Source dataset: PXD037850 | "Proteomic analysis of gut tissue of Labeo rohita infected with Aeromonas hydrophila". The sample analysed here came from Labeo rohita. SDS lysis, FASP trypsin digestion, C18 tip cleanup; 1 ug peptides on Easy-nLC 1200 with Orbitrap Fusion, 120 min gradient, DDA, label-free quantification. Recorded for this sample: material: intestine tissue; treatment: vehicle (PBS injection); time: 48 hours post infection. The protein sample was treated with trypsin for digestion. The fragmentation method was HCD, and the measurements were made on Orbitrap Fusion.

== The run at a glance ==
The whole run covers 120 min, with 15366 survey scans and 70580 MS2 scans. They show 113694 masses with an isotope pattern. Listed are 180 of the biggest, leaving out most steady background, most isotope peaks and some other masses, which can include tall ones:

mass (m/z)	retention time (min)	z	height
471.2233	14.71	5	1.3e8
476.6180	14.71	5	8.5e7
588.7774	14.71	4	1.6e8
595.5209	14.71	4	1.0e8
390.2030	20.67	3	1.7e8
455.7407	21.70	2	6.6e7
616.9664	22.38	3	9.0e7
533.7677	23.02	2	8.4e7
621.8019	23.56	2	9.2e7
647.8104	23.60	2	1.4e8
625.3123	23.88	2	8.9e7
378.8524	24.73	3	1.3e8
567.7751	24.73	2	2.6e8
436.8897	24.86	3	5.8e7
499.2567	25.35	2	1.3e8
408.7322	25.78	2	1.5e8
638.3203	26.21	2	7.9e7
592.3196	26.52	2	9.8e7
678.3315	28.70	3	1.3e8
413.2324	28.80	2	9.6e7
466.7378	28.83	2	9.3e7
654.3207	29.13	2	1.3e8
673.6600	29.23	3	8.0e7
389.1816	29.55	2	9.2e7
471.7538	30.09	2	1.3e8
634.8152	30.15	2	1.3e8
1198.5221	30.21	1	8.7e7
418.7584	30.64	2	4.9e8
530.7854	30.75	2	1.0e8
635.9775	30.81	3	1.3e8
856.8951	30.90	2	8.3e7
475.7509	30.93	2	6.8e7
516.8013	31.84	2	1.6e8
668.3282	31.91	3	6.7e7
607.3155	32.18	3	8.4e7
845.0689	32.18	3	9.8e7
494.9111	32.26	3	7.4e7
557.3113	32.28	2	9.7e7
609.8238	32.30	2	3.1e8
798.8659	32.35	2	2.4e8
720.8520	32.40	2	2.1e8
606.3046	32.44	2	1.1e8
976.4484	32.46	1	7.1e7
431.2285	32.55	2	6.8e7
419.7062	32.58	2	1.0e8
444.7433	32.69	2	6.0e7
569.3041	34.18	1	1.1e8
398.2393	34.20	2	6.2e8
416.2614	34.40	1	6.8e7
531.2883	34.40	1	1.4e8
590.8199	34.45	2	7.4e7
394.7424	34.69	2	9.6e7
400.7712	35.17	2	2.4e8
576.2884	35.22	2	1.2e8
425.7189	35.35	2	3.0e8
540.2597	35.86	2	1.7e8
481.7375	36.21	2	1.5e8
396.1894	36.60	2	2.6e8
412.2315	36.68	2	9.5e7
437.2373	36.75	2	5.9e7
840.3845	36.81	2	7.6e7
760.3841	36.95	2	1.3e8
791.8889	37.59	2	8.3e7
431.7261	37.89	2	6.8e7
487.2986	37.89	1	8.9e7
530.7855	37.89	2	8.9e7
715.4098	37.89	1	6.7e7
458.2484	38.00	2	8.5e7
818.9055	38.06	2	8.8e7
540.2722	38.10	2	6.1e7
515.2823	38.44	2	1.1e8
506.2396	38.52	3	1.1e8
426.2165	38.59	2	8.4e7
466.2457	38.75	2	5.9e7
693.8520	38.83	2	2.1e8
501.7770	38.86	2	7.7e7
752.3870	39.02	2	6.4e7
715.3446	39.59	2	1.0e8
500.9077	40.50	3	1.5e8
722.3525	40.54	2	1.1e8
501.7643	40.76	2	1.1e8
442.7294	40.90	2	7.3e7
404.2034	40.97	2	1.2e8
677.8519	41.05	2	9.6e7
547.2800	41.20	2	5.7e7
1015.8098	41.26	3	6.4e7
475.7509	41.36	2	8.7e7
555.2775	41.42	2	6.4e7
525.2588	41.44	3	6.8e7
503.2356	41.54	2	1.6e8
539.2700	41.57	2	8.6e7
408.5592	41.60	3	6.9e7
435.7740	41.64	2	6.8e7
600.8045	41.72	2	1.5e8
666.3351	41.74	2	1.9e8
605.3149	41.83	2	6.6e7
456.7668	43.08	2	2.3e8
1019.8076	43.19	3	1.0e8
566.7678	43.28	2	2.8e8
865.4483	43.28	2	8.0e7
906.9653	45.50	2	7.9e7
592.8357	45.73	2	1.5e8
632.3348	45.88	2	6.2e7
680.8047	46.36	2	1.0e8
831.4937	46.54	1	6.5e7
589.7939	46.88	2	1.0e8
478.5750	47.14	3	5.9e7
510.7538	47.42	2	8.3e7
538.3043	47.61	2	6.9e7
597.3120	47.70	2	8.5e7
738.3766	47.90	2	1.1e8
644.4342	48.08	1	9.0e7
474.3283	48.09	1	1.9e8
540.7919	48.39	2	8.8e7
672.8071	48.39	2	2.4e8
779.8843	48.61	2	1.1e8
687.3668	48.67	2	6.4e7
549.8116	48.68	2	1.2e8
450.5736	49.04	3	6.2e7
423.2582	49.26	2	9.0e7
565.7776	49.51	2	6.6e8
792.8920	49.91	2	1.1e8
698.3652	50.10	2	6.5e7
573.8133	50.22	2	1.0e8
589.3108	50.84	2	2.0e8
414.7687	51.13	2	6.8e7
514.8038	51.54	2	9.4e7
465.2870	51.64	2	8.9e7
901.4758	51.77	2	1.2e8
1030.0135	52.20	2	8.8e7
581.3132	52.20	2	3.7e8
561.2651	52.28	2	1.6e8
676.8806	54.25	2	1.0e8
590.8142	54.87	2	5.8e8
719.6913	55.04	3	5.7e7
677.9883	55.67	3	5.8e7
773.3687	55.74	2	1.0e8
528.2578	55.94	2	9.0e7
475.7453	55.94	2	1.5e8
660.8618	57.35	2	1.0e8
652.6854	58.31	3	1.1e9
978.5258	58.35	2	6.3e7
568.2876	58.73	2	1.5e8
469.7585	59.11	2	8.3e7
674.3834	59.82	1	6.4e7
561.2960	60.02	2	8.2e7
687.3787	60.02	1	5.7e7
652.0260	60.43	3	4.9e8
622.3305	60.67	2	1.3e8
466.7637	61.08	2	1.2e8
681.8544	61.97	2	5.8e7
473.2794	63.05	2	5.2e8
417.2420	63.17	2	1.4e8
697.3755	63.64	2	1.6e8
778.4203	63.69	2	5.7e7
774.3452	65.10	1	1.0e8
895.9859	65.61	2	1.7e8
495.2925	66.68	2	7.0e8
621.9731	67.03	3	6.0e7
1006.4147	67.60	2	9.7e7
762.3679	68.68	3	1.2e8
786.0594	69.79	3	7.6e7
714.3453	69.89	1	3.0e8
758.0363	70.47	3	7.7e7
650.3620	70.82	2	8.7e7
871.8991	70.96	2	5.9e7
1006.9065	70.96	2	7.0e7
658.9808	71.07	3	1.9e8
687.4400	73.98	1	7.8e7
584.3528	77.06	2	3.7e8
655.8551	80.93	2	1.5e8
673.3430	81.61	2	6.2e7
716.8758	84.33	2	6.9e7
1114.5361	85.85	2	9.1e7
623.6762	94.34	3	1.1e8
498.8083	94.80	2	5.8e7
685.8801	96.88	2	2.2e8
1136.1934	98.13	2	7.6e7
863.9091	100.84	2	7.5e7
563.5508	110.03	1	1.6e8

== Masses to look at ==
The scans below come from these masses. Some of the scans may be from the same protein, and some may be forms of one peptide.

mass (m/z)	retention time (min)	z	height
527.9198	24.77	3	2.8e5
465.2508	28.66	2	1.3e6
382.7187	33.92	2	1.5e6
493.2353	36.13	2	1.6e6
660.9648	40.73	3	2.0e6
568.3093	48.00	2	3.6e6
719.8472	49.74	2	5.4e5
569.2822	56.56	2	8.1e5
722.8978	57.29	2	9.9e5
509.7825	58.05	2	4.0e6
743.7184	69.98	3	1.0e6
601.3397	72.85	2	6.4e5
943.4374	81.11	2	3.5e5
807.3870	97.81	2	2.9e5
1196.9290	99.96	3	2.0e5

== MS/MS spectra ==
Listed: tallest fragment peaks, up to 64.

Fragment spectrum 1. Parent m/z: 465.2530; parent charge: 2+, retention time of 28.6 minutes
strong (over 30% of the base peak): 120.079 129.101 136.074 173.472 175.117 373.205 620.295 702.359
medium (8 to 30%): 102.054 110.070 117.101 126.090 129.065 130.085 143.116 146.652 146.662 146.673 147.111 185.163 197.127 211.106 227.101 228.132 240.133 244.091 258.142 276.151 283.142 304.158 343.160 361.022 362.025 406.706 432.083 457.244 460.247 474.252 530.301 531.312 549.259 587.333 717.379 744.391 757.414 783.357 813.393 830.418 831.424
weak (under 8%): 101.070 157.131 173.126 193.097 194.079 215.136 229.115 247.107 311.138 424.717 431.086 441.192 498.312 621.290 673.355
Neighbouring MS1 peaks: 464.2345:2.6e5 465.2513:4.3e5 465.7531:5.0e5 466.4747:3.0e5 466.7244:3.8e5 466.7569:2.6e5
Peptide: VQDLTPEK (confidence 0.99)
From: Aspartate--tRNA ligase, cytoplasmic (ROHU_019588, A0A498N790)
Marked peaks:
Imm-Q: 101.07
Imm-E: 102.05
y1-H2O: 129.10
y1-NH3: 130.09
y1: 147.11
b2-NH3: 211.11
b2: 228.13
y4-NH3^2: 229.12
y2-H2O: 258.14
y2: 276.15
b3: 343.16
y3: 373.21
y7-H2O^2: 406.71
y4: 474.25
y5: 587.33
y6: 702.36
y7-NH3: 813.39
y7: 830.42

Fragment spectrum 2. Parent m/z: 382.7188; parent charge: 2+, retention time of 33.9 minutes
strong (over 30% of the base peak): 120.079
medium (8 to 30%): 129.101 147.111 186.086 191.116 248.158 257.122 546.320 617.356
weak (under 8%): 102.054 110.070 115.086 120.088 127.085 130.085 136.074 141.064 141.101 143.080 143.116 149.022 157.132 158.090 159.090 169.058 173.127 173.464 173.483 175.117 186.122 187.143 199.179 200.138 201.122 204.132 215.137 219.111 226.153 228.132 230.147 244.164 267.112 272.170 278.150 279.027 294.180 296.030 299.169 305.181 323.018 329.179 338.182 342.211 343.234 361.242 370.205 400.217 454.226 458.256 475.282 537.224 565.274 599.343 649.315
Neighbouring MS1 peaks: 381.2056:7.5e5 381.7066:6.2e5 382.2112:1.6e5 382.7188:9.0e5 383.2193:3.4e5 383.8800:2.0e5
Peptide: FAANLTK (confidence 0.99)
From: Aspartate--tRNA ligase, cytoplasmic (ROHU_019588, A0A498N790)
Marked peaks:
AA-CO internal: 115.09
Imm-F: 120.08
y1-H2O: 129.10
y1-NH3: 130.09
AA internal: 143.08
y1: 147.11
AN-CO internal: 158.09
AN internal: 186.09
LT-CO internal: 187.14
a2: 191.12
NL-CO internal: 200.14
LT internal: 215.14
b2: 219.11
NL internal: 228.13
y2-H2O: 230.15
y2: 248.16
AAN internal: 257.12
ANL internal: 299.17
NLT internal: 329.18
y3-H2O: 343.23
y3: 361.24
AANL internal: 370.21
ANLT internal: 400.22
y4-NH3: 458.26
y4: 475.28
y5: 546.32
y6-H2O: 599.34
y6: 617.36

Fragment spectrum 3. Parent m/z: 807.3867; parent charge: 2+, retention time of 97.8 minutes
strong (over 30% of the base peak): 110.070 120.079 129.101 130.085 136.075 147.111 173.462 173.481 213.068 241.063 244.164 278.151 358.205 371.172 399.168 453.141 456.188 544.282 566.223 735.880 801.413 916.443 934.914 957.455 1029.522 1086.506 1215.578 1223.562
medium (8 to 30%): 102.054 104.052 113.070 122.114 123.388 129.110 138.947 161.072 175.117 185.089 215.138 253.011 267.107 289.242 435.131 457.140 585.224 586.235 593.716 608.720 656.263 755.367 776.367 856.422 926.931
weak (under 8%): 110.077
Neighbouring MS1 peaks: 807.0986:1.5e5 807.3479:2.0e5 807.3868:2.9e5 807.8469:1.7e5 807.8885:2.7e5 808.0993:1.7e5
Peptide: C[Pyro-carbamidomethyl]VGVGELDGSIWNPK (confidence 0.85)
From: a variant or close relative of glutamate dehydrogenase [NAD(P)(+)] (ROHU_031283, A0A498LR99)
Marked peaks:
Imm-E: 102.05
y1-H2O: 129.10
y1-NH3: 130.09
y1: 147.11
y2: 244.16
y3: 358.21
a4: 371.17
b4: 399.17
b5: 456.19
y4: 544.28
b6: 585.22
y14^2: 735.88
y7: 801.41
y8: 916.44
y9: 1029.52
y11: 1215.58

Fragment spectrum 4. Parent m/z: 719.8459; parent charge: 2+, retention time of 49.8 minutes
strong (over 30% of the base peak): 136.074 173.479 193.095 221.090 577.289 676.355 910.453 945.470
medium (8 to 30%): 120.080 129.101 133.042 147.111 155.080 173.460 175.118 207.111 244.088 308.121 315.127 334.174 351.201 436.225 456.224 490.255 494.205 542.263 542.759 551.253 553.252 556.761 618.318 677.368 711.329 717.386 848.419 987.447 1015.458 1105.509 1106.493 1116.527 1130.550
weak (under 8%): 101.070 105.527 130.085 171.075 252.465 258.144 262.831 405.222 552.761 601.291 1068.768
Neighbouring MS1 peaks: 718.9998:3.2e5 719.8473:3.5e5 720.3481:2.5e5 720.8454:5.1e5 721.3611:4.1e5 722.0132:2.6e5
Peptide: YGIC[Carbamidomethyl]PMVQSQQK (confidence 0.99)
From: Aspartate--tRNA ligase, cytoplasmic (ROHU_019588, A0A498N790)
Marked peaks:
Imm-Q: 101.07
y1-H2O: 129.10
y1-NH3: 130.09
Imm-C(cam): 133.04
Imm-Y: 136.07
y1: 147.11
a2: 193.10
b2: 221.09
y2-NH3: 258.14
b3: 334.17
PMVQ internal: 456.22
y4: 490.26
b4: 494.21
y9^2: 553.25
y5-NH3: 601.29
y5: 618.32
parent-NH3^2: 711.33
y6: 717.39
y7: 848.42
y8: 945.47
y9: 1105.51

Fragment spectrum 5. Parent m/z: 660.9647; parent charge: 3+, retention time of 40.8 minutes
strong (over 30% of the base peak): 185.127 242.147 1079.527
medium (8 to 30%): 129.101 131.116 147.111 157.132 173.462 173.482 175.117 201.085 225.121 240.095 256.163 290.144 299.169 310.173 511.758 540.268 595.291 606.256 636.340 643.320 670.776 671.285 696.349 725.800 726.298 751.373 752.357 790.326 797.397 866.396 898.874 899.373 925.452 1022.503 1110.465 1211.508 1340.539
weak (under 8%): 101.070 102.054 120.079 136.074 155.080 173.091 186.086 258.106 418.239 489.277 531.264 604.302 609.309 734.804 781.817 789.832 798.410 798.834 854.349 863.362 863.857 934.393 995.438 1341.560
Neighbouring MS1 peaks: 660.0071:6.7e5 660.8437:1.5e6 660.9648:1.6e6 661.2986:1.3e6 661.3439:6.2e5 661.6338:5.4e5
Peptide: LAAEQQETDEDDFAKDR (confidence 0.99)
From: Aspartate--tRNA ligase, cytoplasmic (ROHU_019588, A0A498N790)
Marked peaks:
Imm-Q: 101.07
Imm-E: 102.05
Imm-F: 120.08
a2: 157.13
y1: 175.12
b2: 185.13
b3: 256.16
y2: 290.14
y3: 418.24
y4: 489.28
y10^2: 606.26
y5: 636.34
y11^2: 670.78
y12-H2O^2: 725.80
y12-NH3^2: 726.30
y12^2: 734.80
y6: 751.37
b7-H2O: 752.36
y13-H2O^2: 789.83
y13-NH3^2: 790.33
y13^2: 798.83
y14-H2O^2: 854.35
y14^2: 863.36
y14^2 isotope: 863.86
y7: 866.40
y15^2: 898.87
y15^2 isotope: 899.37
y16^2: 934.39
y8: 995.44
y9: 1110.47
y10: 1211.51
y11: 1340.54
Another precursor seems to contribute: LQGPQTSAEVYK [z=2] - y1 147.11, b2 242.15, b3 299.17, y2 310.17, y6 696.35, y7 797.40, y8 925.45, y9 1022.50, y10 1079.53

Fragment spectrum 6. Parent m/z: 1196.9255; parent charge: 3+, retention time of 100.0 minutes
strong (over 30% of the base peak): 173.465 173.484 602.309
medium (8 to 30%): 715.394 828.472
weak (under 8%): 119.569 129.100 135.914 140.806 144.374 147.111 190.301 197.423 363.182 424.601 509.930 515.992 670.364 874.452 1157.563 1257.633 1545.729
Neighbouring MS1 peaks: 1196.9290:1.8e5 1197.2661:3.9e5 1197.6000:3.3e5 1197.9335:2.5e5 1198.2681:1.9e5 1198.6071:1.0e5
Peptide: LAN[Deamidated]GTIVGFPNATPYEGNILEAEC[Carbamidomethyl]DILIPAASEK (confidence 0.80)
From: a variant or close relative of glutamate dehydrogenase [NAD(P)(+)] (ROHU_031283, A0A498LR99), if the peptide is right
Marked peaks:
y1-H2O: 129.10
y1: 147.11
y3: 363.18
y6: 602.31
b7: 670.36
y7: 715.39
y8: 828.47
b9: 874.45
y21-H2O^2: 1157.56
b13: 1257.63
y14: 1545.73

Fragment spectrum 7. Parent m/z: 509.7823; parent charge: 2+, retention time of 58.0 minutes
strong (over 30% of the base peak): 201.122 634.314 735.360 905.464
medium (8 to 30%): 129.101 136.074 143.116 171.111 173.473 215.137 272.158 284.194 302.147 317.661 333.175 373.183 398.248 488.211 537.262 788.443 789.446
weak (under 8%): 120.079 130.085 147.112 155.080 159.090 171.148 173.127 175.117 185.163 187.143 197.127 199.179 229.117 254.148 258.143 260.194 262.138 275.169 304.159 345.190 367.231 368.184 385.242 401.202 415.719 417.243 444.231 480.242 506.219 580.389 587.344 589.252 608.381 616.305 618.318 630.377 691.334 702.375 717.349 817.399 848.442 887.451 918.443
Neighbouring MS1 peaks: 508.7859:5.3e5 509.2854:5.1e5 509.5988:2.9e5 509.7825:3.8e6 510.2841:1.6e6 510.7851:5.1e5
Peptide: LGLTPGFADK (confidence 0.99)
From: glutamate dehydrogenase [NAD(P)(+)] (ROHU_031283, A0A498LR99)
Marked peaks:
Imm-F: 120.08
y1-H2O: 129.10
y1-NH3: 130.09
a2: 143.12
y1: 147.11
PG internal: 155.08
b2: 171.11
LT-CO internal: 187.14
LT-H2O internal: 197.13
LT internal: 215.14
GLT-H2O internal: 254.15
y2: 262.14
GLT internal: 272.16
b3: 284.19
PGF internal: 302.15
y6^2: 317.66
y3: 333.18
b4-H2O: 367.23
y7^2: 368.18
PGFA internal: 373.18
b4: 385.24
y8-H2O^2: 415.72
y9-H2O^2: 444.23
y4: 480.24
PGFAD internal: 488.21
y5: 537.26
y6-H2O: 616.31
y6: 634.31
y7-H2O: 717.35
y7: 735.36
y8: 848.44
y9-H2O: 887.45
y9: 905.46

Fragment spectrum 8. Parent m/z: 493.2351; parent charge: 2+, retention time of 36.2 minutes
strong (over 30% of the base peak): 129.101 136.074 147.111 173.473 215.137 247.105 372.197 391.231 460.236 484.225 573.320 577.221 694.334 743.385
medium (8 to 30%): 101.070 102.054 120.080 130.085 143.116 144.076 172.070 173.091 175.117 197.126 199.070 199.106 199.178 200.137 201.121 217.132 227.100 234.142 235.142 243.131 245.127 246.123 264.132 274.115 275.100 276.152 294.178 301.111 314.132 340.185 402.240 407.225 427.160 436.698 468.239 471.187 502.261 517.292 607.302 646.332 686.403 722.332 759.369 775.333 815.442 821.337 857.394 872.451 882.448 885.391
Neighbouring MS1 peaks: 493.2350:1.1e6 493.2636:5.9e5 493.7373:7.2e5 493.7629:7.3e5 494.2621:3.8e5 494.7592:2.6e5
Peptide: QYSSEPFK (confidence 0.99)
From: Aspartate--tRNA ligase, cytoplasmic (ROHU_019588, A0A498N790)
Marked peaks:
a1: 101.07
Imm-E: 102.05
Imm-F: 120.08
y1-H2O: 129.10
y1-NH3: 130.09
Imm-Y: 136.07
y1: 147.11
a2: 264.13
b2-H2O: 274.12
b2-NH3: 275.10
y2: 294.18
SEP internal: 314.13
y3: 391.23
parent-H2O^2: 484.23
y4-H2O: 502.26
b5-H2O: 577.22
y5: 607.30
y6: 694.33
b7-H2O: 821.34
y7: 857.39
Another precursor seems to contribute: NGEILPESK [z=2] - b2 172.07, y2 234.14, b3 301.11, y4 460.24, y5 573.32, y6 686.40, y7 815.44

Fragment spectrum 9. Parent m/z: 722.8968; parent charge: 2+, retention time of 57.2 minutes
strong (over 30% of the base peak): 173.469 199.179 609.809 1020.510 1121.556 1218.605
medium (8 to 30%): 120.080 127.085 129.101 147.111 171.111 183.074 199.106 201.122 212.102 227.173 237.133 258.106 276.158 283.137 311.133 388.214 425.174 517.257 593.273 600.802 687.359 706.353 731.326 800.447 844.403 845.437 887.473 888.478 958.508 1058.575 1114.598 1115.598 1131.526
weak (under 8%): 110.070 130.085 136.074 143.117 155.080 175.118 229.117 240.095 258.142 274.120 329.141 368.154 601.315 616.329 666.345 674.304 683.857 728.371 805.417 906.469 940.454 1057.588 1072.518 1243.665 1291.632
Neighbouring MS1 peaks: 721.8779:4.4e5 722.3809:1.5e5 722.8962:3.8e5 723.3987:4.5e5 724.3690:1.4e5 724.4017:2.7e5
Peptide: LLPTGGTVLTSEEK (confidence 0.99)
From: Protein Niban 1 (H4Q32_003984, A0ABQ8MXC9)
Marked peaks:
y1-H2O: 129.10
y1-NH3: 130.09
y1: 147.11
PT-CO internal: 171.11
PT internal: 199.11
a2: 199.18
TV internal: 201.12
b2: 227.17
y2-H2O: 258.14
y5: 593.27
y12-H2O^2: 600.80
y12^2: 609.81
y13^2: 666.35
y6: 706.35
y7: 805.42
y8: 906.47
y10: 1020.51
y11: 1121.56
y12: 1218.61
Another precursor seems to contribute: EAGAGGLSIAVEGPSK [z=2] - b3 258.11, b4 329.14, y4 388.21, y5 517.26, y7 687.36, y8 800.45, y9 887.47, y12 1114.60

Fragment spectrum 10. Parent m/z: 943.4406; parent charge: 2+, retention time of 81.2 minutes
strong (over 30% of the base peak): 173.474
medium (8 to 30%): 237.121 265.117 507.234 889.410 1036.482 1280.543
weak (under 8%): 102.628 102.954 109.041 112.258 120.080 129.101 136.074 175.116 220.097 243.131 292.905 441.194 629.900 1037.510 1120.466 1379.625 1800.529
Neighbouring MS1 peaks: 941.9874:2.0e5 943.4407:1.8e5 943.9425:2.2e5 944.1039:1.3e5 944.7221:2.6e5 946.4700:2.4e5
Peptide: TYLEVEDFPTDLC[Carbamidomethyl]QR (confidence 0.90)
From: Diacylglycerol kinase (ROHU_007922, A0A498MAV5)
Marked peaks:
Imm-F: 120.08
Imm-Y: 136.07
y1: 175.12
a2: 237.12
b2: 265.12
b4: 507.23
y7: 889.41
y8: 1036.48
y10: 1280.54
y11: 1379.63

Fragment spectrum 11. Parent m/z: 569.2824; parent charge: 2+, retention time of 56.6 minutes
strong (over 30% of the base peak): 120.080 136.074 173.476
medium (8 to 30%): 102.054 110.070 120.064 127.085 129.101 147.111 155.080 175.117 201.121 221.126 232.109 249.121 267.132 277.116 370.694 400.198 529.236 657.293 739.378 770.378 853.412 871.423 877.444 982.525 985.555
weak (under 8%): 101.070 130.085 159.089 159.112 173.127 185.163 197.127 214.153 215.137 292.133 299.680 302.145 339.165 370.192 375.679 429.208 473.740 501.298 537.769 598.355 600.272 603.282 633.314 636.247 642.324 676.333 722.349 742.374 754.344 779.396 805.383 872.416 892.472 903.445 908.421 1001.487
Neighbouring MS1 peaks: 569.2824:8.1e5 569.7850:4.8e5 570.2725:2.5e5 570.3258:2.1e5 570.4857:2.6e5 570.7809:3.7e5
Peptide: VYHEAGLTFT (confidence 0.99)
From: a variant or close relative of glutamate dehydrogenase [NAD(P)(+)] (ROHU_031283, A0A498LR99)
Marked peaks:
y1-H2O: 102.05
Imm-H: 110.07
y1: 120.06
Imm-F: 120.08
Imm-Y: 136.07
LT-H2O internal: 197.13
LT internal: 215.14
y2-H2O: 249.12
y2: 267.13
b3: 400.20
y8-H2O^2: 429.21
b4: 529.24
b5: 600.27
b6: 657.29
b7: 770.38
b8-H2O: 853.41
b8: 871.42

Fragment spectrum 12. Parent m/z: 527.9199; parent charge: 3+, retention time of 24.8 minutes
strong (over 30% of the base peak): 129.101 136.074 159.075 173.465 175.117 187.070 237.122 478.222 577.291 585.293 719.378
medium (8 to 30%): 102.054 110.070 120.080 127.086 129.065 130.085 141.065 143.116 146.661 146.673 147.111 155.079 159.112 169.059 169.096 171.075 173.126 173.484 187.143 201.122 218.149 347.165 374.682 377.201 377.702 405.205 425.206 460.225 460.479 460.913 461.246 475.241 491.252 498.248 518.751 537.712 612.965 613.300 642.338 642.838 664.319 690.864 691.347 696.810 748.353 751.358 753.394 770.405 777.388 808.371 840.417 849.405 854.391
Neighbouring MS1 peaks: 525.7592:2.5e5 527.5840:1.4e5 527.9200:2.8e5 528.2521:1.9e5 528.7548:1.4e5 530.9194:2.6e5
Peptide: AKDEVTEGSSVSTDR selected as M+1 (confidence 0.90)
From: Protein Niban 1 (H4Q32_003984, A0ABQ8MXC9)
Marked peaks:
Imm-E: 102.05
y1: 175.12
y4: 478.22
y5: 577.29
y6: 664.32
y7: 751.36
y8: 808.37

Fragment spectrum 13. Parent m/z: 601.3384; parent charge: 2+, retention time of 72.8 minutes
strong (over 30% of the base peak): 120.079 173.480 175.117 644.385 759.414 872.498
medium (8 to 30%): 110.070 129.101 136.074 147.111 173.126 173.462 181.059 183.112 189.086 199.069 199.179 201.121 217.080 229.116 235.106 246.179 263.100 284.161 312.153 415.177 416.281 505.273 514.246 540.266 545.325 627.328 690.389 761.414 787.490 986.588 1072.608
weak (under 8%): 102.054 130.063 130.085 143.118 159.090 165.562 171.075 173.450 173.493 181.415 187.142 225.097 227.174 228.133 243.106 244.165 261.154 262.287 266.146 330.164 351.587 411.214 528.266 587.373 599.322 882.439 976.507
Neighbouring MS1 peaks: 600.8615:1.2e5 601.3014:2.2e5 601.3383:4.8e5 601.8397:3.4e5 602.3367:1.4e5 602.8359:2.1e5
Peptide: ESIIDVEAVVK (confidence 0.99)
From: Aspartate--tRNA ligase, cytoplasmic (ROHU_019588, A0A498N790)
Marked peaks:
a1: 102.05
y1-H2O: 129.10
y1-NH3: 130.09
y1: 147.11
a2: 189.09
b2-H2O: 199.07
b2: 217.08
y2: 246.18
b3-H2O: 312.15
b3: 330.16
DVEA internal: 415.18
y4: 416.28
b5-H2O: 540.27
y5: 545.33
y6: 644.39
y7: 759.41
y8: 872.50
y10: 1072.61

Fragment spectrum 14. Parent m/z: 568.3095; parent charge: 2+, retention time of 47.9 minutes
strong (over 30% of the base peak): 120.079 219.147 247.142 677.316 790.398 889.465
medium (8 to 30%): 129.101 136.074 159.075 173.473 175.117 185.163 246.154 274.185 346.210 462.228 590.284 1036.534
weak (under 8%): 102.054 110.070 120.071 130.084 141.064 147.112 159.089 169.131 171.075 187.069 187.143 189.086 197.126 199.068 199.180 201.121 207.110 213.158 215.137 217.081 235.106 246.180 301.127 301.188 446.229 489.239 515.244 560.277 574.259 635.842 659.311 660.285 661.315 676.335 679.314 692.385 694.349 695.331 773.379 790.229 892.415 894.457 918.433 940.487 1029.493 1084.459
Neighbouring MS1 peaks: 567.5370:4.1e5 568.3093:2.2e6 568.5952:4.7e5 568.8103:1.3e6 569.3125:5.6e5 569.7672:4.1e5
Peptide: VFVISQSEAR (confidence 0.99)
From: Aspartate--tRNA ligase, cytoplasmic (ROHU_019588, A0A498N790)
Marked peaks:
Imm-E: 102.05
Imm-F: 120.08
y1: 175.12
VI-CO internal: 185.16
SE-CO internal: 189.09
SE-H2O internal: 199.07
IS internal: 201.12
VI internal: 213.16
SE internal: 217.08
a2: 219.15
y2: 246.15
b2: 247.14
b3: 346.21
y4: 462.23
y5: 590.28
y6-H2O: 659.31
y6-NH3: 660.29
y6: 677.32
y7-NH3: 773.38
y7: 790.40
y8: 889.47
y9: 1036.53

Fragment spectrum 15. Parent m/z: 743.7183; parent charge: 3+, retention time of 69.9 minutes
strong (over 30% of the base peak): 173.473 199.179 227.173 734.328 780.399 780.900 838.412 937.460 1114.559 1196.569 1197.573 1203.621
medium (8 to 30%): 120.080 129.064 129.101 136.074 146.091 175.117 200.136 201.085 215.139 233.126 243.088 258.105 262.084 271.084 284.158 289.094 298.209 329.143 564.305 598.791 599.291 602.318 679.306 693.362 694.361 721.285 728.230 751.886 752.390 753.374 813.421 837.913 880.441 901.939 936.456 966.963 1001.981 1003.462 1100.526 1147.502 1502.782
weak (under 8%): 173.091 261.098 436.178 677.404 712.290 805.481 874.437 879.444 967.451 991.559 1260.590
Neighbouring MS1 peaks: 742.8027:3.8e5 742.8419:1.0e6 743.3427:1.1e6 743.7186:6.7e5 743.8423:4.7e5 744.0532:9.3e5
Peptide: IIAEGAN[Deamidated]GPTTPDADKIFLER (confidence 0.98)
From: glutamate dehydrogenase [NAD(P)(+)] (ROHU_031283, A0A498LR99)
Marked peaks:
Imm-F: 120.08
y1: 175.12
a2: 199.18
b2: 227.17
AEG internal: 258.11
b3: 298.21
AEGA internal: 329.14
y4: 564.31
y10^2: 602.32
y12-H2O^2: 694.36
y13^2: 751.89
y13^2 isotope: 752.39
y14^2: 780.40
y14^2 isotope: 780.90
y6: 805.48
y15^2: 837.91
y15^2 isotope: 838.41
y17^2: 901.94
y8: 991.56
y19^2: 1001.98
y10: 1203.62
y13: 1502.78

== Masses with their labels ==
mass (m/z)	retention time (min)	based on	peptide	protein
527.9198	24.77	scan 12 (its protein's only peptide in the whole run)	AKDEVTEGSSVSTDR selected as M+1	Protein Niban 1 (A0ABQ8MXC9) (rests on one peptide)
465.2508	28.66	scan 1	VQDLTPEK	Aspartate--tRNA ligase, cytoplasmic (A0A498N790)
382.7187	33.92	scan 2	FAANLTK	Aspartate--tRNA ligase, cytoplasmic (A0A498N790)
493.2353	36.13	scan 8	QYSSEPFK	Aspartate--tRNA ligase, cytoplasmic (A0A498N790)
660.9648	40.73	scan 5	LAAEQQETDEDDFAKDR	Aspartate--tRNA ligase, cytoplasmic (A0A498N790)
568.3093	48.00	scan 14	VFVISQSEAR	Aspartate--tRNA ligase, cytoplasmic (A0A498N790)
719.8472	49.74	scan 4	YGIC[Carbamidomethyl]PMVQSQQK	Aspartate--tRNA ligase, cytoplasmic (A0A498N790)
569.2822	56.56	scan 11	VYHEAGLTFT	a variant or close relative of glutamate dehydrogenase [NAD(P)(+)] (A0A498LR99)
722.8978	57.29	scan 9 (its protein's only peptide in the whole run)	LLPTGGTVLTSEEK	Protein Niban 1 (A0ABQ8MXC9) (rests on one peptide)
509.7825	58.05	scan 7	LGLTPGFADK	glutamate dehydrogenase [NAD(P)(+)] (A0A498LR99)
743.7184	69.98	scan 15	IIAEGAN[Deamidated]GPTTPDADKIFLER	glutamate dehydrogenase [NAD(P)(+)] (A0A498LR99)
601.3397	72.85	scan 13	ESIIDVEAVVK	Aspartate--tRNA ligase, cytoplasmic (A0A498N790)
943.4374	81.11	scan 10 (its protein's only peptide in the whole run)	TYLEVEDFPTDLC[Carbamidomethyl]QR	Diacylglycerol kinase (A0A498MAV5) (rests on one peptide)
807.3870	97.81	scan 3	C[Pyro-carbamidomethyl]VGVGELDGSIWNPK	a variant or close relative of glutamate dehydrogenase [NAD(P)(+)] (A0A498LR99)
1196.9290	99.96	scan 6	LAN[Deamidated]GTIVGFPNATPYEGNILEAEC[Carbamidomethyl]DILIPAASEK (uncertain)	a variant or close relative of glutamate dehydrogenase [NAD(P)(+)] (A0A498LR99), if the peptide is right

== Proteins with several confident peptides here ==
- Scans 1, 2, 4, 5, 8, 13 and 14: 7 peptides of Aspartate--tRNA ligase, cytoplasmic (ROHU_019588, A0A498N790). These scans cover residues 39-67, 75-82, 131-148, 169-178 and 358-365 of its 528 residues.
- Scans 3, 7, 11 and 15: 4 peptides of glutamate dehydrogenase [NAD(P)(+)] (ROHU_031283, A0A498LR99) or of its close relatives. Scan 6 may belong here too.
- Scans 9 and 12: 2 peptides of Protein Niban 1 (H4Q32_003984, A0ABQ8MXC9). These scans cover residues 165-178 and 745-759 of its 924 residues.